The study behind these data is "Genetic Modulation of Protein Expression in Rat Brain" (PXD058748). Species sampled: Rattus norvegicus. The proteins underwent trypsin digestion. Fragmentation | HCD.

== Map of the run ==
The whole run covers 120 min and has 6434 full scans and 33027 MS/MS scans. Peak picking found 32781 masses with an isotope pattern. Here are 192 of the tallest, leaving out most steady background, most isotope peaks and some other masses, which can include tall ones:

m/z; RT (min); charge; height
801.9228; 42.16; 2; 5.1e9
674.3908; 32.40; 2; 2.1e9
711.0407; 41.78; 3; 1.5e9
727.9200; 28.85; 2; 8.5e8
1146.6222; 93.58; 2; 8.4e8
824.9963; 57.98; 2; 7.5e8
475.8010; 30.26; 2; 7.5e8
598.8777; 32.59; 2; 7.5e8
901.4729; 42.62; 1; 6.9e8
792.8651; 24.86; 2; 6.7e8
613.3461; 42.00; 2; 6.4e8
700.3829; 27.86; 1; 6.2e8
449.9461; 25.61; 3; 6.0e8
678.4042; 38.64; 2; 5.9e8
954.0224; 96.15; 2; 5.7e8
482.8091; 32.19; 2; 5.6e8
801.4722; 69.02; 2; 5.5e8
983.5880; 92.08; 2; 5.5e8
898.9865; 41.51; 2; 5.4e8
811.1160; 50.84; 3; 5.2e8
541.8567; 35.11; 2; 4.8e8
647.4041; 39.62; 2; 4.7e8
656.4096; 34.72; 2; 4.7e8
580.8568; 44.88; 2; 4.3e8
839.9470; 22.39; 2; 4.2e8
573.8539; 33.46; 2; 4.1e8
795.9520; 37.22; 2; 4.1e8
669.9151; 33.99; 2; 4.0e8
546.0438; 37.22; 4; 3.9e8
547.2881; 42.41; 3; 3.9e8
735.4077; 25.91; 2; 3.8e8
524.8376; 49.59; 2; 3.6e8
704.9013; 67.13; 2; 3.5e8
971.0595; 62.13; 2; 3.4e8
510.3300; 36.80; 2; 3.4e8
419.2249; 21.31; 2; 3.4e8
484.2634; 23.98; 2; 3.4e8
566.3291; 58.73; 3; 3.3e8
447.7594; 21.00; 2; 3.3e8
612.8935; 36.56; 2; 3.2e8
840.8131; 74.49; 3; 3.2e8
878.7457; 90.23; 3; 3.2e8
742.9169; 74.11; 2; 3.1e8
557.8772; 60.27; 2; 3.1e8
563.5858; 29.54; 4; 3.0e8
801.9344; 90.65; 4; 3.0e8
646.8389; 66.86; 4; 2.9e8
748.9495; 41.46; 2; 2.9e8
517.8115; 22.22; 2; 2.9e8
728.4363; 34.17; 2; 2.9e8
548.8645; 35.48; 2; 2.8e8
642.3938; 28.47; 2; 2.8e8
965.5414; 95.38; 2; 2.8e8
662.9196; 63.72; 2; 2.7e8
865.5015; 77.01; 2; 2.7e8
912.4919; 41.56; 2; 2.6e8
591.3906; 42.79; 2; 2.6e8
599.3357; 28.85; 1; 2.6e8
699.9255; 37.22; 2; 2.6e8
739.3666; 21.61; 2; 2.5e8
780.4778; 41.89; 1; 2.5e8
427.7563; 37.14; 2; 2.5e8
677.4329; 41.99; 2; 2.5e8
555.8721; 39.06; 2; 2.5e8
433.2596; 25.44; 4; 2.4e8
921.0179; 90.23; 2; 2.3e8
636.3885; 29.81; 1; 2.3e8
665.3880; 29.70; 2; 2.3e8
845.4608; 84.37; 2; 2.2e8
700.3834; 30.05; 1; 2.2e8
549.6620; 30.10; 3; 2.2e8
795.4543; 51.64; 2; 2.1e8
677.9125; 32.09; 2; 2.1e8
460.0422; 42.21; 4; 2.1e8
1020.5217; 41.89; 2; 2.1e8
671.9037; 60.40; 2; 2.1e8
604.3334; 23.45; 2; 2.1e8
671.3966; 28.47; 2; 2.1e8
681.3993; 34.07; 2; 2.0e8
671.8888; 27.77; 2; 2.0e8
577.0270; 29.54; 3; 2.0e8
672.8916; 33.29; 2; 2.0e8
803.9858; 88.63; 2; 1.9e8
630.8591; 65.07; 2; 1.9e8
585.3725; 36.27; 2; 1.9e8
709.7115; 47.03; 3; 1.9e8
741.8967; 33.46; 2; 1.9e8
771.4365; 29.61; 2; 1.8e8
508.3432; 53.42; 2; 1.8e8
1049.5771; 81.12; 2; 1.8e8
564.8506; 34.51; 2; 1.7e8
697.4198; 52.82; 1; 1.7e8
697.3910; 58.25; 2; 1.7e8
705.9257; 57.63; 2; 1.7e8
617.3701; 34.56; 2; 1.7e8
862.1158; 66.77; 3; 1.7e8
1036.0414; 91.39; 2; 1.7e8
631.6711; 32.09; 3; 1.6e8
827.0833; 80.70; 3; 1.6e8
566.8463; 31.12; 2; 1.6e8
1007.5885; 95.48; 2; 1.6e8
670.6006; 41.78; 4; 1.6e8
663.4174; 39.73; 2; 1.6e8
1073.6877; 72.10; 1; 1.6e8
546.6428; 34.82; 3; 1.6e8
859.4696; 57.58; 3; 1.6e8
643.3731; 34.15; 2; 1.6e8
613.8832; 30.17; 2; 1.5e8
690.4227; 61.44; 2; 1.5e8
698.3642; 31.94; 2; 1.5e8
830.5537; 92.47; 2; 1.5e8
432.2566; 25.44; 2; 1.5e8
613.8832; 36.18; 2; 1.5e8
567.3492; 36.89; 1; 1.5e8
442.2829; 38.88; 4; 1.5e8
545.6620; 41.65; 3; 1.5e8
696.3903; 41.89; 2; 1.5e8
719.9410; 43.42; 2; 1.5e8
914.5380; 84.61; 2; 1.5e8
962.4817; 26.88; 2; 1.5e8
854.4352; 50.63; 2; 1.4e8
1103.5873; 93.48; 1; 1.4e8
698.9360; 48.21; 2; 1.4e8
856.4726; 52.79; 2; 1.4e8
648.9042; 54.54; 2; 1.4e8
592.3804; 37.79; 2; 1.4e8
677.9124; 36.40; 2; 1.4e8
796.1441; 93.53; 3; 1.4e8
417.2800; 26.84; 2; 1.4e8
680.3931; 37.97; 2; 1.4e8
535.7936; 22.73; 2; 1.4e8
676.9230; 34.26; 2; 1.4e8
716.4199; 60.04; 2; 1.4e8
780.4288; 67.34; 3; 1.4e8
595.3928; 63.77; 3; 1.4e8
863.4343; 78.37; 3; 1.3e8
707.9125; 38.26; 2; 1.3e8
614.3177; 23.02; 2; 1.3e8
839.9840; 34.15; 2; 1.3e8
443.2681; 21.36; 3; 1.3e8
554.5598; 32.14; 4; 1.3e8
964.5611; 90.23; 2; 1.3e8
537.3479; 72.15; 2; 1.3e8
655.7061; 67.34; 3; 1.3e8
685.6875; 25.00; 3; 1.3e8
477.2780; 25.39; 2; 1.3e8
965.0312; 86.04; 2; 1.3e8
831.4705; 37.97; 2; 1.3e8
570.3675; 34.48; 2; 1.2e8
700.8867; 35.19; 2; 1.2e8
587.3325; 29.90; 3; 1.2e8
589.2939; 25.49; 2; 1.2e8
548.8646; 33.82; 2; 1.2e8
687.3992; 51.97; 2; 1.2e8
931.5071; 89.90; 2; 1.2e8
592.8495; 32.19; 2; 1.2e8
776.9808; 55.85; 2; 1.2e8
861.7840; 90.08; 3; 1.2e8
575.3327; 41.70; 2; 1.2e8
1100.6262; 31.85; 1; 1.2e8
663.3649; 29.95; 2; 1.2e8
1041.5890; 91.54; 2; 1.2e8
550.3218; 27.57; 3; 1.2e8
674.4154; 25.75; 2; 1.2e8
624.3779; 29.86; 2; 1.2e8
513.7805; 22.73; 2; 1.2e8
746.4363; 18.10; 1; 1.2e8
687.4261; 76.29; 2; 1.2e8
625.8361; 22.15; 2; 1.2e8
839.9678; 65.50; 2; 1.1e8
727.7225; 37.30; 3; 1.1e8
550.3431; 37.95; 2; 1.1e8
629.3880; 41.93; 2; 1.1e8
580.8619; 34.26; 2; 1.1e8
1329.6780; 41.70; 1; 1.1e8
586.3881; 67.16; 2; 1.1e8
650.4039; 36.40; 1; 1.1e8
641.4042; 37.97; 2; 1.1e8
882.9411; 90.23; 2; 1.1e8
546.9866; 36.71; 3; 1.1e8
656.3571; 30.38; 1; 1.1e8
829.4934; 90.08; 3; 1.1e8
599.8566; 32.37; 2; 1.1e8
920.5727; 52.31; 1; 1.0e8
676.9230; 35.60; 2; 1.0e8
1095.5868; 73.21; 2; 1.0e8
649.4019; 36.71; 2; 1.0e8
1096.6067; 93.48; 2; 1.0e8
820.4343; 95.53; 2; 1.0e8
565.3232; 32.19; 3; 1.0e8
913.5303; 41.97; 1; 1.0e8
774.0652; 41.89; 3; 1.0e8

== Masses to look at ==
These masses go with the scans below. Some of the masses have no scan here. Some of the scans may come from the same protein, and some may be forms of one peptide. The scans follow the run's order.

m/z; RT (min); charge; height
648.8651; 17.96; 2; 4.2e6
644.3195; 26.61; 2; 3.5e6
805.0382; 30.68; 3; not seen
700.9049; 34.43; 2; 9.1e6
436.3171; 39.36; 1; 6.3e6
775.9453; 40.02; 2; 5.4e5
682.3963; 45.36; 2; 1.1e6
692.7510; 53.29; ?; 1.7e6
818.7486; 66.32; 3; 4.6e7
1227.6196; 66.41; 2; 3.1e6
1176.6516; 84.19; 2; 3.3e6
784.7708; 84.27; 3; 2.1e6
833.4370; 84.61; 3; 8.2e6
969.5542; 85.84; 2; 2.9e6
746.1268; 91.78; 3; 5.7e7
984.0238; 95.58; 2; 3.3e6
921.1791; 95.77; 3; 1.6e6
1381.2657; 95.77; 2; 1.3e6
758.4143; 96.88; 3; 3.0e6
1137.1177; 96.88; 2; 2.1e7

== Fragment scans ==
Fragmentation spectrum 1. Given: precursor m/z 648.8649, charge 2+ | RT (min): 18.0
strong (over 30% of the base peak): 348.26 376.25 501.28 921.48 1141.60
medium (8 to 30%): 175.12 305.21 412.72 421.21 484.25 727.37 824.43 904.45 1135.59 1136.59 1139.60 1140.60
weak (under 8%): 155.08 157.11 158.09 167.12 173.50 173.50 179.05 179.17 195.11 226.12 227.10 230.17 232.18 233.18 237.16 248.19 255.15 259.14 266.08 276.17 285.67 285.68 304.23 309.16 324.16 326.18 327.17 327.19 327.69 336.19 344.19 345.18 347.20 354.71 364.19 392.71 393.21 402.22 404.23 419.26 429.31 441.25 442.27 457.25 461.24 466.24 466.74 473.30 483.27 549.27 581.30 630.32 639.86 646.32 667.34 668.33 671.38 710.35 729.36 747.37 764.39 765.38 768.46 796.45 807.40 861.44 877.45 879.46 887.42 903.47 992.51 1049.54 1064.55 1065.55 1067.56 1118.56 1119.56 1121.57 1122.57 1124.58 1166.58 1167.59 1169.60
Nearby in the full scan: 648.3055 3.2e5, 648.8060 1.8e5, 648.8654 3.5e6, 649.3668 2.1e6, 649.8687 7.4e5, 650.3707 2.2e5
Sequence: [TMTpro]-APPPEPGATR
Estimated confidence: 0.99
From: Ran-binding protein 3 (Ranbp3, A0A8I5ZVI9)
Interpreted peaks: int PG = 155.08, y1-H2O = 157.11, y1-NH3 = 158.09, int PP-CO = 167.12, y1 = 175.12, int PP = 195.11, int PGA = 226.12, int PE = 227.10, y2-NH3 = 259.14, y2 = 276.17, whole tag = 305.21, int PPE = 324.16, int PGAT = 327.17, y3 = 347.20, a1 = 348.26, y7^2 = 364.19, b1 = 376.25, y4 = 404.23, y8^2 = 412.72, int PPPE = 421.21, y9^2 = 461.24, b2 = 473.30, y5-H2O = 483.27, y5-NH3 = 484.25, y5 = 501.28, int PPEPGA = 549.27, y6 = 630.32, p-H2O^2 = 639.86, y7-NH3 = 710.35, y7 = 727.37, a5 = 768.46, b5 = 796.45, y8-NH3 = 807.40, y8 = 824.43, y9-H2O = 903.47, y9-NH3 = 904.45, y9 = 921.48

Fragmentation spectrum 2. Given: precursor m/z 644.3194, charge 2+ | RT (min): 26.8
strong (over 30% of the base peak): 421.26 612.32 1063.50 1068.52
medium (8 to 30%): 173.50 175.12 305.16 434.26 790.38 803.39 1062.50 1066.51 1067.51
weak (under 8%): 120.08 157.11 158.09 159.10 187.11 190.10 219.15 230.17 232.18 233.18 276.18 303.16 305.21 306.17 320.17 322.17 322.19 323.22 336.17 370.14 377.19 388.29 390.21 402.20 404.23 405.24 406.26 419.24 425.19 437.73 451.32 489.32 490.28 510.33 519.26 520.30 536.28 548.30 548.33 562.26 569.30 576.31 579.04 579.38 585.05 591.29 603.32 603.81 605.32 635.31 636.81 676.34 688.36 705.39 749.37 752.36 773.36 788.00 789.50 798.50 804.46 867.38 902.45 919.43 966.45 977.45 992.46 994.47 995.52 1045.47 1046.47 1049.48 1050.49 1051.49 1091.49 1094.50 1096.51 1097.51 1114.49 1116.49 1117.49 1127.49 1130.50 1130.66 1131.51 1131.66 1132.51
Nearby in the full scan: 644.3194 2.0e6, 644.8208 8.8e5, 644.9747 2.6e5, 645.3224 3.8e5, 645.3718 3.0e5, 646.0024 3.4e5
Sequence: [TMTpro]-ENGM[Oxidation]DVFR
Estimated confidence: 0.99
From: Pyruvate carboxylase, mitochondrial (Pc, P52873)
Interpreted peaks: F immonium = 120.08, y1-H2O = 157.11, y1-NH3 = 158.09, y1 = 175.12, y2-NH3 = 305.16, whole tag = 305.21, y2 = 322.19, y3-NH3 = 404.23, a1 = 406.26, y3 = 421.26, b1 = 434.26, y4-NH3 = 519.26, a2 = 520.30, y4 = 536.28, b2 = 548.30, b3 = 605.32, p-CH4SO^2 = 612.32, p-H2O^2 = 635.31, y6-CH4SO = 676.34, b4-CH4SO = 688.36, b4 = 752.36, y7-CH4SO = 790.38, b5-CH4SO = 803.39, b5 = 867.38, b6-CH4SO = 902.45, b6 = 966.45

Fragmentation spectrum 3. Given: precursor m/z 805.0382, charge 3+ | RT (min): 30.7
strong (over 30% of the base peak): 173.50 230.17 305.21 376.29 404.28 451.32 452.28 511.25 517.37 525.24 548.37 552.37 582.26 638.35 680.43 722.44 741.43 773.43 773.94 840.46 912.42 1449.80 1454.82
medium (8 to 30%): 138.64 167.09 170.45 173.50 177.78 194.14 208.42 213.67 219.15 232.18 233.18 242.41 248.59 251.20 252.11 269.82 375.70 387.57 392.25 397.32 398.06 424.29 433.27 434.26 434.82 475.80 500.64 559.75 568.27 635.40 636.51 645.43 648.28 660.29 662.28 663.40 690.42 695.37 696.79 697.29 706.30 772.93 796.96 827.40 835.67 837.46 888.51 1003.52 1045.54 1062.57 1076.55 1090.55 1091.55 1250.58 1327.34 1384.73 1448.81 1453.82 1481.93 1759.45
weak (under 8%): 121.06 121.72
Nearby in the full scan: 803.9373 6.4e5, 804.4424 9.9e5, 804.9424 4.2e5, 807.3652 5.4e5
Sequence: [TMTpro]-FADGC[Carbamidomethyl]GHNC[Carbamidomethyl]SYC[Carbamidomethyl]QTK[TMTpro]
Estimated confidence: 0.99
From: Regulating synaptic membrane exocytosis protein 2 (Rims2, Q9JIS1)
Interpreted peaks: whole tag = 305.21, a1 = 424.29, y1 = 451.32, b1 = 452.28, b7^2 = 525.24, y2 = 552.37, b8^2 = 582.26, b3 = 638.35, b9^2 = 662.28, y3-NH3 = 663.40, y3 = 680.43, b4 = 695.37, b10-H2O^2 = 696.79, b10-NH3^2 = 697.29, y4 = 840.46, b6 = 912.42, y5 = 1003.52, y6 = 1090.55, y6 13C = 1091.55, y7 = 1250.58

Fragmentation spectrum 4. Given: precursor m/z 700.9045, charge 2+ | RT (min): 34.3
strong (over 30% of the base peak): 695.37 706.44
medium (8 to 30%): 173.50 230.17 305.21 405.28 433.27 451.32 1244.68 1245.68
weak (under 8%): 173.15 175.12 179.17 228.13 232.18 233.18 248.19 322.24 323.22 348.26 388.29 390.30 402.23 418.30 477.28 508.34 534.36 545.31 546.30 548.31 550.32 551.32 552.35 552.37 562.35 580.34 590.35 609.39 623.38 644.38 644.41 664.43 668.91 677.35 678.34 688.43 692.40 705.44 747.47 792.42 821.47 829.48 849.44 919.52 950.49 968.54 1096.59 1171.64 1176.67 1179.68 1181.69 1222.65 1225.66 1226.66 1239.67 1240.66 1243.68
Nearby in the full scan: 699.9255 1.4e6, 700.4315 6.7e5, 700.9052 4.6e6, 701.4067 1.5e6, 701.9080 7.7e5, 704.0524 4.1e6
Sequence: [TMTpro]-QFDPGTK[TMTpro]
Estimated confidence: 0.60
Alternatives: [TMTpro]-QDFPGTK[TMTpro] - 0.15
Two adjacent residues could be the other way round.
Interpreted peaks under the best match: whole tag = 305.21, y5-H2O^2 = 402.23, a1 = 405.28, b1 = 433.27, y1 = 451.32, y2-H2O = 534.36, a2 = 552.35, y2 = 552.37, b2 = 580.34, y3 = 609.39, b3-H2O = 677.35, b3-NH3 = 678.34, y4-H2O = 688.43, b3 = 695.37, y4 = 706.44, b4 = 792.42, y5 = 821.47, b5 = 849.44, b6 = 950.49, y6 = 968.54

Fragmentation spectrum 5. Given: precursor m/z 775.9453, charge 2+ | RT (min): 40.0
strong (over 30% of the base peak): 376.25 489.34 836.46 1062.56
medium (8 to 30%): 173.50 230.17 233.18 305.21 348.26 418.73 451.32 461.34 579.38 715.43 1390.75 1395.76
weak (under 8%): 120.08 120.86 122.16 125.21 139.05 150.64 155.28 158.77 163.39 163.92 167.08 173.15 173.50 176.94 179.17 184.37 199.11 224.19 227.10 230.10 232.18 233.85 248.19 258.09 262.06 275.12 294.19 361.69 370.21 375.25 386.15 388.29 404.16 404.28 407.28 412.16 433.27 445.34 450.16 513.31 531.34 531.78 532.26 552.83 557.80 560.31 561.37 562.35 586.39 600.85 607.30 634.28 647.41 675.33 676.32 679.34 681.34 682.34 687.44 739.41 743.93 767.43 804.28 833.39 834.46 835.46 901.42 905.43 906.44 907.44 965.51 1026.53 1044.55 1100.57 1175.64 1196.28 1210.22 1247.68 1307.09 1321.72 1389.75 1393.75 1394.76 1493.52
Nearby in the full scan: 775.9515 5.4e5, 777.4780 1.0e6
Sequence: [TMTpro]-ALPEPC[Carbamidomethyl]QK[TMTpro]
Estimated confidence: 0.99
From: NAC alpha domain containing (Nacad, A0ABK0L8A8)
Interpreted peaks: int PE-CO = 199.11, int PE = 227.10, int PC[Carbamidomethyl]-CO = 230.10, int PC[Carbamidomethyl] = 258.09, whole tag = 305.21, a1 = 348.26, b1 = 376.25, int PC[Carbamidomethyl]Q = 386.15, y4^2 = 418.73, y1 = 451.32, a2 = 461.34, b2 = 489.34, y6^2 = 531.78, y2-H2O = 561.37, y2-NH3 = 562.35, y2 = 579.38, b3 = 586.39, a4 = 687.44, b4 = 715.43, y3 = 739.41, p-NH3^2 = 767.43, y4 = 836.46, y5 = 965.51, y6-H2O = 1044.55, y6 = 1062.56, b7 = 1100.57, y7 = 1175.64

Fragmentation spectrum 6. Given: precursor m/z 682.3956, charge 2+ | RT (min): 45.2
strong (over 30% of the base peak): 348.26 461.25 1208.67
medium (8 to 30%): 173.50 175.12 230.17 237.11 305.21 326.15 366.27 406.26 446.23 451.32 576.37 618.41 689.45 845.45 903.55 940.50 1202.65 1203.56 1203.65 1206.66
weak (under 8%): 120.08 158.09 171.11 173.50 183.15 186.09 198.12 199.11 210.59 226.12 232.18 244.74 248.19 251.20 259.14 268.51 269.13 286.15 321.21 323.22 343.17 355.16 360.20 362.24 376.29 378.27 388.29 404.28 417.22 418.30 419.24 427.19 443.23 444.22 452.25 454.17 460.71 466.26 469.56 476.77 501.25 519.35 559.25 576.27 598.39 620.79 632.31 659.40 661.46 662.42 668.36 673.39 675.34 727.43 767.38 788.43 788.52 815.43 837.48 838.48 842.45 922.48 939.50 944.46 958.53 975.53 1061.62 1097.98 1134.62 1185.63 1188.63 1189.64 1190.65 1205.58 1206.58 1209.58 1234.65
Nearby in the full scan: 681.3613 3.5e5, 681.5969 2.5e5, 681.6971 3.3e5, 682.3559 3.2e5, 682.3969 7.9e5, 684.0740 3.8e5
Sequence: [TMTpro]-TLGLVDTGQR
Estimated confidence: 0.99
From: Plasma membrane ascorbate-dependent reductase CYBRD1 (Cybrd1, Q5RKJ2)
Interpreted peaks: y1-NH3 = 158.09, y1 = 175.12, y2-NH3 = 286.15, whole tag = 305.21, y3-NH3 = 343.17, y3 = 360.20, a1 = 378.27, b1 = 406.26, y4-H2O = 443.23, y4-NH3 = 444.22, y4 = 461.25, b2 = 519.35, y5-NH3 = 559.25, y5 = 576.27, b3 = 576.37, a4 = 661.46, p-H2O^2 = 673.39, y6 = 675.34, b4 = 689.45, y7 = 788.43, b5 = 788.52, y8 = 845.45, b6 = 903.55, y9 = 958.53, b8 = 1061.62

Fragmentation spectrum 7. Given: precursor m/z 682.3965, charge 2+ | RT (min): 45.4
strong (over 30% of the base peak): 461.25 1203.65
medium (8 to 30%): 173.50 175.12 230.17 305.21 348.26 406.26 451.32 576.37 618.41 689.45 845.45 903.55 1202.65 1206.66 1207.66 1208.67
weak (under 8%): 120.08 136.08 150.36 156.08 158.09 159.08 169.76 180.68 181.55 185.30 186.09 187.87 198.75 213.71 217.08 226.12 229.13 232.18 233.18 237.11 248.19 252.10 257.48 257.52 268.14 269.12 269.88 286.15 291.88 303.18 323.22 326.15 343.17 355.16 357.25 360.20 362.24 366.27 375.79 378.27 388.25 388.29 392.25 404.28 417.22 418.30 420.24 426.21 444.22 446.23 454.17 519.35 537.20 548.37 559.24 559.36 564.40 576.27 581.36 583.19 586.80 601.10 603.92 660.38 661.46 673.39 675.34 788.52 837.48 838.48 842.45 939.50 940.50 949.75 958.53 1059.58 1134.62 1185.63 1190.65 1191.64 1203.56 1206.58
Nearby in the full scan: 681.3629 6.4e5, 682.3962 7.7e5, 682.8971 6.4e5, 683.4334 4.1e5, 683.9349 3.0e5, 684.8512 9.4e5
Same precursor as scan 6 and at about the same time. Shared peaks include that scan's b6, y1, y3, y4, y5, y6, y8 and y9.
Sequence: [TMTpro]-TLGLVDTGQR
Estimated confidence: 0.99
From: Plasma membrane ascorbate-dependent reductase CYBRD1 (Cybrd1, Q5RKJ2)
Interpreted peaks: y1-NH3 = 158.09, y1 = 175.12, y2-NH3 = 286.15, y2 = 303.18, whole tag = 305.21, y3-NH3 = 343.17, y3 = 360.20, a1 = 378.27, b1 = 406.26, y4-NH3 = 444.22, y4 = 461.25, b2 = 519.35, a3 = 548.37, y5-NH3 = 559.24, y5 = 576.27, b3 = 576.37, a4 = 661.46, p-H2O^2 = 673.39, y6 = 675.34, b4 = 689.45, b5 = 788.52, y8 = 845.45, b6 = 903.55, y9 = 958.53

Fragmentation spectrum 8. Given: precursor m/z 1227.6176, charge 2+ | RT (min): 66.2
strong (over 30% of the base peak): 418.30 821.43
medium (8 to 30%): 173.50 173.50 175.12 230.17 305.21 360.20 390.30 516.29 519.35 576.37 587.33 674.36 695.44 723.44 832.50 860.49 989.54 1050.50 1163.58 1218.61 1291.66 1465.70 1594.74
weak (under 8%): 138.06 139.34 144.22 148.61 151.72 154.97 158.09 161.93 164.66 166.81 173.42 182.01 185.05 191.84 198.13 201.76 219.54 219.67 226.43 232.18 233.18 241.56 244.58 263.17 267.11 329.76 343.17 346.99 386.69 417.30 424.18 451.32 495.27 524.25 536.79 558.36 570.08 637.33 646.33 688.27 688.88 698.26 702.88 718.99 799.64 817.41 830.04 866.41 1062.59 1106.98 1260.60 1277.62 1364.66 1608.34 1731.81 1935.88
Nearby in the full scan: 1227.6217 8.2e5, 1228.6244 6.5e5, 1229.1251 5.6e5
Sequence: [TMTpro]-LTGFHETSNINDFSAGVANR
Estimated confidence: 0.99
From: Glutamine synthetase (Glul, P09606)
Interpreted peaks: y1-NH3 = 158.09, y1 = 175.12, int HE = 267.11, whole tag = 305.21, y3-NH3 = 343.17, y3 = 360.20, a1 = 390.30, b1 = 418.30, y5 = 516.29, b2 = 519.35, b3-H2O = 558.36, b3 = 576.37, y6 = 587.33, y7 = 674.36, a4 = 695.44, b10^2 = 702.88, b4 = 723.44, b12^2 = 817.41, y8 = 821.43, a5 = 832.50, b5 = 860.49, y16^2 = 866.41, b6 = 989.54, y10 = 1050.50, y11 = 1163.58, p-H2O^2 = 1218.61, y12-NH3 = 1260.60, y12 = 1277.62, b9 = 1291.66, y13 = 1364.66, y14 = 1465.70, y15 = 1594.74, y16 = 1731.81, y18 = 1935.88

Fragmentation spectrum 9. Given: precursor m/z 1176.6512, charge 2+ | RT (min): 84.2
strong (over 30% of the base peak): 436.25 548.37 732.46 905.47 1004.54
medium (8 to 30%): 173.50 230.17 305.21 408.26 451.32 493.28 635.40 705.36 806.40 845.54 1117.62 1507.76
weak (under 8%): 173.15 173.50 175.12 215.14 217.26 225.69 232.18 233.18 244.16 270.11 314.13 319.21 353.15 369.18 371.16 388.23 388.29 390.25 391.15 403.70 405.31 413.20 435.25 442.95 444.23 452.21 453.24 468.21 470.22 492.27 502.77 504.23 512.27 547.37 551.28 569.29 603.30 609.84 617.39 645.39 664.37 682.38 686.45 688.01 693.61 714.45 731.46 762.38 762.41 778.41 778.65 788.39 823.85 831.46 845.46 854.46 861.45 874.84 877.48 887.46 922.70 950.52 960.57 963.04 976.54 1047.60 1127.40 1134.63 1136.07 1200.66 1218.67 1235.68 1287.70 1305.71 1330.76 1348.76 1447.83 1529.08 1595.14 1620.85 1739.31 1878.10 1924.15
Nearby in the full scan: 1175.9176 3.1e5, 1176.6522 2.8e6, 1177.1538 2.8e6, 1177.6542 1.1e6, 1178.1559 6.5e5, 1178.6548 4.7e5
Sequence: [TMTpro]-MGPDTVVITSSDLPSPK[TMTpro]
Estimated confidence: 0.99
From: Pyridoxal kinase (Pdxk, O35331)
Interpreted peaks: int IT = 215.14, int GPD = 270.11, whole tag = 305.21, int PDT = 314.13, int GPDT = 371.16, int TSSD = 391.15, a1 = 408.26, int PDTV = 413.20, b1 = 436.25, y1 = 451.32, b2 = 493.28, int PDTVV = 512.27, y2 = 548.37, y3-H2O = 617.39, y3 = 635.40, b4 = 705.36, y4-H2O = 714.45, y4 = 732.46, a5 = 778.41, b5-H2O = 788.39, b5 = 806.40, y5 = 845.54, a6 = 877.48, b6-H2O = 887.46, b6 = 905.47, y16-NH3^2 = 950.52, y6 = 960.57, a7 = 976.54, b7 = 1004.54, y7 = 1047.60, b8 = 1117.62, y8 = 1134.63, b9-H2O = 1200.66, b9 = 1218.67, y9 = 1235.68, b10-H2O = 1287.70, b10 = 1305.71, y10-H2O = 1330.76, y10 = 1348.76, y11 = 1447.83, b12 = 1507.76, b13 = 1620.85

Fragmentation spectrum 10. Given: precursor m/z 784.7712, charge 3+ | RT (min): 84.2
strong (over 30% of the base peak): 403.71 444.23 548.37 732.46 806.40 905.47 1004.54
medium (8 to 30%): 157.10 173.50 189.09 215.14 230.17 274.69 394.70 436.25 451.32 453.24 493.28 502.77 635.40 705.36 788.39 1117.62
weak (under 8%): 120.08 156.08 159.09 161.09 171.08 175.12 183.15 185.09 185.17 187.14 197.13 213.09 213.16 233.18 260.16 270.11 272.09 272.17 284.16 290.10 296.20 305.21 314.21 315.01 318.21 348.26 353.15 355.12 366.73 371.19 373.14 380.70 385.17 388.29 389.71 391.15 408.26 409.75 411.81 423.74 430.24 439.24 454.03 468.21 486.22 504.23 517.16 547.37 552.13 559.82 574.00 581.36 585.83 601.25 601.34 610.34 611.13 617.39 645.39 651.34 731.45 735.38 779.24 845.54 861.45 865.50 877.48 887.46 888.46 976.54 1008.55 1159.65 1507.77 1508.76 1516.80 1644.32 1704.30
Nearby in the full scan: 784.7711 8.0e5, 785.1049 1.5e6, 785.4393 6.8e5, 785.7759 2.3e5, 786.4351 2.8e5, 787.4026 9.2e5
The same neutral mass as scan 9, in a different charge state and at about the same time. The peaks in common include that scan's b7, b8, b12, y1, y2, y3, y4 and y5.
Sequence: [TMTpro]-MGPDTVVITSSDLPSPK[TMTpro]
Estimated confidence: 0.99
From: Pyridoxal kinase (Pdxk, O35331)
Interpreted peaks: int PS-CO = 157.10, int TS-CO = 161.09, int TS-H2O = 171.08, int PS = 185.09, int VI-CO = 185.17, int IT-CO = 187.14, int TS = 189.09, int IT-H2O = 197.13, int PD = 213.09, int VI = 213.16, int IT = 215.14, int GPD = 270.11, int SSD-H2O = 272.09, y2^2 = 274.69, int SSD = 290.10, int VIT-H2O = 296.20, whole tag = 305.21, int VIT = 314.21, y3^2 = 318.21, y4^2 = 366.73, int TSSD = 391.15, a1 = 408.26, b1 = 436.25, y1 = 451.32, b2 = 493.28, y2 = 548.37, y3-H2O = 617.39, y3 = 635.40, b4 = 705.36, y4 = 732.46, b5-H2O = 788.39, b5 = 806.40, y5 = 845.54, a6 = 877.48, b6-H2O = 887.46, b6 = 905.47, a7 = 976.54, b7 = 1004.54, b8 = 1117.62, b12 = 1507.77

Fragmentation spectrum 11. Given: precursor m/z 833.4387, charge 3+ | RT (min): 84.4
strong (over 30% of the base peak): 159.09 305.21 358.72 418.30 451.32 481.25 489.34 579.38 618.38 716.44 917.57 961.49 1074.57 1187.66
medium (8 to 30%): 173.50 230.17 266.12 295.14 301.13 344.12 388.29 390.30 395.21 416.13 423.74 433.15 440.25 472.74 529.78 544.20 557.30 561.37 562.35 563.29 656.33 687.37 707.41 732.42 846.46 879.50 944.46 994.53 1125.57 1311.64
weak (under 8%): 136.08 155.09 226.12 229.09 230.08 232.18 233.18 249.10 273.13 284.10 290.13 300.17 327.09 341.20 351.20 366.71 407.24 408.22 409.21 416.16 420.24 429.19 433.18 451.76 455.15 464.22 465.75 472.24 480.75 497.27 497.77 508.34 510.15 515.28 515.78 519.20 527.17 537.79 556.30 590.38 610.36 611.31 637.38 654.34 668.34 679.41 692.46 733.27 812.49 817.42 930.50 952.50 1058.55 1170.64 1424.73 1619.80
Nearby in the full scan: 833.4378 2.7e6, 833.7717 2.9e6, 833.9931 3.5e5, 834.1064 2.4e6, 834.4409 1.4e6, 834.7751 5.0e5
Sequence: [TMTpro]-IAENNDLLWMDYHQK[TMTpro]
Estimated confidence: 0.99
From: Myc box-dependent-interacting protein 1 (Bin1, O08839)
Interpreted peaks: Y immonium = 136.08, W immonium = 159.09, int NN = 229.09, int ND = 230.08, int HQ = 266.12, int YH-CO = 273.13, int LW = 300.17, int YH = 301.13, whole tag = 305.21, int NND = 344.12, y3^2 = 358.72, a1 = 390.30, int DYH = 416.16, b1 = 418.30, int YHQ = 429.19, int WMD = 433.15, y4^2 = 440.25, y1 = 451.32, b2 = 489.34, y5^2 = 497.77, y2-H2O = 561.37, y2-NH3 = 562.35, y6^2 = 563.29, y2 = 579.38, a3 = 590.38, b3 = 618.38, y7^2 = 656.33, y3 = 716.44, b4 = 732.42, b5 = 846.46, y4 = 879.50, b6-NH3 = 944.46, b6 = 961.49, y5 = 994.53, b7 = 1074.57, y6 = 1125.57, b8-NH3 = 1170.64, b8 = 1187.66, y7 = 1311.64, y8 = 1424.73, b11 = 1619.80

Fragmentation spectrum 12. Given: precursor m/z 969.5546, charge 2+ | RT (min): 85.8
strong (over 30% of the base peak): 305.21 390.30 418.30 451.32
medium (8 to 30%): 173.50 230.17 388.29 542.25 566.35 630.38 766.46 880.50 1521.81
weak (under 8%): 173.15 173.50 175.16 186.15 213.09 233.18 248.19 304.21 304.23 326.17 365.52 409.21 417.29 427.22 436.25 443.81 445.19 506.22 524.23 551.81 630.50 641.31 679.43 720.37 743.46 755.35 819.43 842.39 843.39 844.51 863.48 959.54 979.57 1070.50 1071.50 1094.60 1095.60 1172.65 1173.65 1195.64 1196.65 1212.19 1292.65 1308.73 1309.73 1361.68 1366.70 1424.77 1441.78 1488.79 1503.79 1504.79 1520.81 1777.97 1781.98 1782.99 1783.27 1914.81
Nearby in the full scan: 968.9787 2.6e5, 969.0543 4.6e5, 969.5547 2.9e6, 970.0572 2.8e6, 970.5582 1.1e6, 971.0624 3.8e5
Sequence: [TMTpro]-IPDLTDVNSIDK[TMTpro]
Estimated confidence: 0.99
From: Gamma-aminobutyric acid receptor subunit beta-1 (Gabrb1, P15431)
Interpreted peaks: int PD = 213.09, whole tag = 305.21, int PDL = 326.17, a1 = 390.30, b1 = 418.30, int PDLT = 427.22, int DLTD = 445.19, y1 = 451.32, int PDLTD = 542.25, y2 = 566.35, b3 = 630.38, int PDLTDV = 641.31, y3 = 679.43, b4 = 743.46, y4 = 766.46, b5 = 844.51, y5-NH3 = 863.48, y5 = 880.50, b6 = 959.54, y6 = 979.57, y7 = 1094.60, b8 = 1172.65, y8 = 1195.64, y9 = 1308.73, y11-NH3 = 1503.79, y11 = 1520.81

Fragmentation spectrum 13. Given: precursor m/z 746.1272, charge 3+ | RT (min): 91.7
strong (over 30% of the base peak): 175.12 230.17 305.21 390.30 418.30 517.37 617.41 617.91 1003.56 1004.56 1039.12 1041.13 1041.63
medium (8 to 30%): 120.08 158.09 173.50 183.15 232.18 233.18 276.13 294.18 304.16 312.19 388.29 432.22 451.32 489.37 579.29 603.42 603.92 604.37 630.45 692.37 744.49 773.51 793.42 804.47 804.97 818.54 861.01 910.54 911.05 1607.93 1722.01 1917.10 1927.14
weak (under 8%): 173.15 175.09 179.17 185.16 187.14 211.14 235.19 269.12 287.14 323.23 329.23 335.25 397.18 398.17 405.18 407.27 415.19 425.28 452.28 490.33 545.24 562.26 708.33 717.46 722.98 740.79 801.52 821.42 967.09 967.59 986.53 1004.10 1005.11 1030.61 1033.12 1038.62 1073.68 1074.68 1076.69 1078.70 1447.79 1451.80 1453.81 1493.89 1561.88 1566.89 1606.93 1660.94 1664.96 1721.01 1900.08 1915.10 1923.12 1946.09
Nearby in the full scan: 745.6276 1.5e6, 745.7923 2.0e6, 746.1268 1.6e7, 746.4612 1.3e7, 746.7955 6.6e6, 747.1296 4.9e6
Sequence: [TMTpro]-LVINGK[TMTpro]PITIFQER
Estimated confidence: 0.99
From: Glyceraldehyde-3-phosphate dehydrogenase (Gapdh, P04797)
Interpreted peaks: F immonium = 120.08, y1-NH3 = 158.09, y1 = 175.12, y2-NH3 = 287.14, int PIT-H2O = 294.18, y2 = 304.16, whole tag = 305.21, int PIT = 312.19, a1 = 390.30, int FQE = 405.18, y3-NH3 = 415.19, b1 = 418.30, int PITI = 425.28, y3 = 432.22, a2 = 489.37, b2 = 517.37, y4-NH3 = 562.26, y4 = 579.29, int NGK[TMTpro] = 604.37, b6^2 = 617.41, b6^2 13C = 617.91, b3 = 630.45, y5 = 692.37, int INGK[TMTpro] = 717.46, b4 = 744.49, y6 = 793.42, b5 = 801.52, y8-NH3 = 986.53, y8 = 1003.56, y11 = 1606.93

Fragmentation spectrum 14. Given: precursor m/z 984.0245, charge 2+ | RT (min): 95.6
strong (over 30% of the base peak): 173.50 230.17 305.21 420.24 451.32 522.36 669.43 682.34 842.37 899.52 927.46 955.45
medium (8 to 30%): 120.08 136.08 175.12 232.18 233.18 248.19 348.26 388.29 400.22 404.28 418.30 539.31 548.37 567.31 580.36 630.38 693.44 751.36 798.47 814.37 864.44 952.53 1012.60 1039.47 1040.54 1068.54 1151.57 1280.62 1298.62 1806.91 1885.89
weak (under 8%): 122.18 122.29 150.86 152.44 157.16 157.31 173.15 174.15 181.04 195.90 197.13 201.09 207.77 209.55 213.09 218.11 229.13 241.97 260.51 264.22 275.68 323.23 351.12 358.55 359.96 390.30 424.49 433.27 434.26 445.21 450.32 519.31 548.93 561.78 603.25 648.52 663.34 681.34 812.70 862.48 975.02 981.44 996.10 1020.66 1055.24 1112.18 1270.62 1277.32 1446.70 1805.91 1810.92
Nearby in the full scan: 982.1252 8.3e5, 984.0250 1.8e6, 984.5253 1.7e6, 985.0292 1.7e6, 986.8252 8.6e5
Sequence: [TMTpro]-DFDC[Carbamidomethyl]IITEFAK[TMTpro]
Estimated confidence: 0.99
From: Leucine-rich glioma-inactivated protein 1 (Lgi1, Q8K4Y5)
Interpreted peaks: F immonium = 120.08, whole tag = 305.21, b1 = 420.24, y1 = 451.32, y2 = 522.36, a2 = 539.31, b2 = 567.31, y3 = 669.43, b3 = 682.34, y4 = 798.47, a4 = 814.37, b4 = 842.37, y5 = 899.52, a5 = 927.46, b5 = 955.45, p-H2O^2 = 975.02, y6 = 1012.60, a6 = 1040.54, b6 = 1068.54, b7-H2O = 1151.57, b8-H2O = 1280.62, b8 = 1298.62

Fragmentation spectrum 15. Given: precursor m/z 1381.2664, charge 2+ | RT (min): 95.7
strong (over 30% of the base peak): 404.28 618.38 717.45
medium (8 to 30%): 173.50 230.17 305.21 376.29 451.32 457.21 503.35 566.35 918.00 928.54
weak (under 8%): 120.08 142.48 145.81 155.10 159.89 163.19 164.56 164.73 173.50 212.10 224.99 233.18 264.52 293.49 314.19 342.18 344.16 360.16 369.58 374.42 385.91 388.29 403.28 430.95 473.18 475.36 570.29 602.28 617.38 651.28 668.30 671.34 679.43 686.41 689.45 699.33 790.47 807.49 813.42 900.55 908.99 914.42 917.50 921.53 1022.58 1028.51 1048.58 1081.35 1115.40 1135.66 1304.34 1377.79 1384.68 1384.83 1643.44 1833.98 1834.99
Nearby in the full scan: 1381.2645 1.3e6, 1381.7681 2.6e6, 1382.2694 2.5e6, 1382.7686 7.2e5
Sequence: [TMTpro]-VVDVPNPPFDLELTNQLDK[TMTpro]
Estimated confidence: 0.99
From: RCG62174, isoform CRA_b (rCG_62174, A6HBE8)
Interpreted peaks: F immonium = 120.08, int PN = 212.10, whole tag = 305.21, int PPF = 342.18, int TNQ = 344.16, int PFD = 360.16, a1 = 376.29, b1 = 404.28, y1 = 451.32, int PPFD = 457.21, a2 = 475.36, b2 = 503.35, y2 = 566.35, int PPFDL = 570.29, int PFDLE = 602.28, b3 = 618.38, int PNPPFD = 668.30, y3 = 679.43, a4 = 689.45, int PPFDLE = 699.33, b4 = 717.45, y4-NH3 = 790.47, y4 = 807.49, a6 = 900.55, y13-NH3^2 = 908.99, y13^2 = 917.50, y13^2 13C = 918.00, y5 = 921.53, b6 = 928.54, y6 = 1022.58, y7 = 1135.66, y9 = 1377.79, y13 = 1833.98, y13 13C = 1834.99

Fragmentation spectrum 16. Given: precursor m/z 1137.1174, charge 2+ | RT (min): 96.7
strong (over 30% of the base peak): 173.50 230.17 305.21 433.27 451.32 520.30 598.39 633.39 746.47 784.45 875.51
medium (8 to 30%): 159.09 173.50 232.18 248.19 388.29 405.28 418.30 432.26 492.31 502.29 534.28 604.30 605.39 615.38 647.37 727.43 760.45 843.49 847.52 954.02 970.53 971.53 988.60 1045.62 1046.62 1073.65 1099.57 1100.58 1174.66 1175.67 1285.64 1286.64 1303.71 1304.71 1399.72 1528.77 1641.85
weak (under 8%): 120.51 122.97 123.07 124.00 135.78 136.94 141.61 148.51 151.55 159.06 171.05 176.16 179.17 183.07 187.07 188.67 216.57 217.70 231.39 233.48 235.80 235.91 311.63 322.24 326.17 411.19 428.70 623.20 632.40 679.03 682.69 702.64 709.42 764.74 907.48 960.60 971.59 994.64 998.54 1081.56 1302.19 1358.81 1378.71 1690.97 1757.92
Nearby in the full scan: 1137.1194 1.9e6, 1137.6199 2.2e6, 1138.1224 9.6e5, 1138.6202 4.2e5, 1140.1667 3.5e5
Sequence: [TMTpro]-QSILELGEEWGEFK[TMTpro]
Estimated confidence: 0.99
From: Branched-chain-amino-acid aminotransferase, cytosolic (Bcat1, P54690)
Interpreted peaks: W immonium = 159.09, int GE = 187.07, whole tag = 305.21, a1 = 405.28, b1 = 433.27, y1 = 451.32, a2 = 492.31, b2-H2O = 502.29, b2 = 520.30, y2 = 598.39, a3 = 605.39, b3-H2O = 615.38, b3 = 633.39, y3-H2O = 709.42, y3 = 727.43, b4 = 746.47, y4 = 784.45, a5 = 847.52, b5 = 875.51, a6 = 960.60, y5 = 970.53, y5 13C = 971.53, b6 = 988.60, b7 = 1045.62, b7 13C = 1046.62, y6-H2O = 1081.56, y6 = 1099.57, y6 13C = 1100.58, b8 = 1174.66, b8 13C = 1175.67, y8 = 1285.64, y8 13C = 1286.64, b9 = 1303.71

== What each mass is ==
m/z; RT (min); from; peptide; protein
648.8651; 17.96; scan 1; [TMTpro]-APPPEPGATR; Ranbp3
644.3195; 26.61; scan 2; [TMTpro]-ENGM[Oxidation]DVFR; Pc
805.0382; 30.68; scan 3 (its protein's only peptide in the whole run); [TMTpro]-FADGC[Carbamidomethyl]GHNC[Carbamidomethyl]SYC[Carbamidomethyl]QTK[TMTpro]; Rims2 (rests on one peptide)
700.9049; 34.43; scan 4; [TMTpro]-QFDPGTK[TMTpro] (uncertain); -
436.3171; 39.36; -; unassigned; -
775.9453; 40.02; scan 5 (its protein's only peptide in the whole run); [TMTpro]-ALPEPC[Carbamidomethyl]QK[TMTpro]; Nacad (rests on one peptide)
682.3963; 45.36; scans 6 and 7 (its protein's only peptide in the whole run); [TMTpro]-TLGLVDTGQR; Cybrd1 (rests on one peptide)
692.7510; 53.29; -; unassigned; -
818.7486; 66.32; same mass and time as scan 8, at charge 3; [TMTpro]-LTGFHETSNINDFSAGVANR; Glul
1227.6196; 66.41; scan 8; [TMTpro]-LTGFHETSNINDFSAGVANR; Glul
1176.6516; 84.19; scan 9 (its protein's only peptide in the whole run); [TMTpro]-MGPDTVVITSSDLPSPK[TMTpro]; Pdxk (rests on one peptide)
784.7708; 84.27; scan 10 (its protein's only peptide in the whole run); [TMTpro]-MGPDTVVITSSDLPSPK[TMTpro]; Pdxk (rests on one peptide)
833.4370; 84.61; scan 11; [TMTpro]-IAENNDLLWMDYHQK[TMTpro]; Bin1
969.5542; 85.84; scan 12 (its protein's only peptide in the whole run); [TMTpro]-IPDLTDVNSIDK[TMTpro]; Gabrb1 (rests on one peptide)
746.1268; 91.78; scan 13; [TMTpro]-LVINGK[TMTpro]PITIFQER; Gapdh
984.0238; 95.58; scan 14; [TMTpro]-DFDC[Carbamidomethyl]IITEFAK[TMTpro]; Lgi1
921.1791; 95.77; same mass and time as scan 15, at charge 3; [TMTpro]-VVDVPNPPFDLELTNQLDK[TMTpro]; RCG62174, isoform CRA_b (A6HBE8)
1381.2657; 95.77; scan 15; [TMTpro]-VVDVPNPPFDLELTNQLDK[TMTpro]; RCG62174, isoform CRA_b (A6HBE8)
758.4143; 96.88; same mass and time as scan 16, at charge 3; [TMTpro]-QSILELGEEWGEFK[TMTpro]; Bcat1
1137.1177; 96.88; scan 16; [TMTpro]-QSILELGEEWGEFK[TMTpro]; Bcat1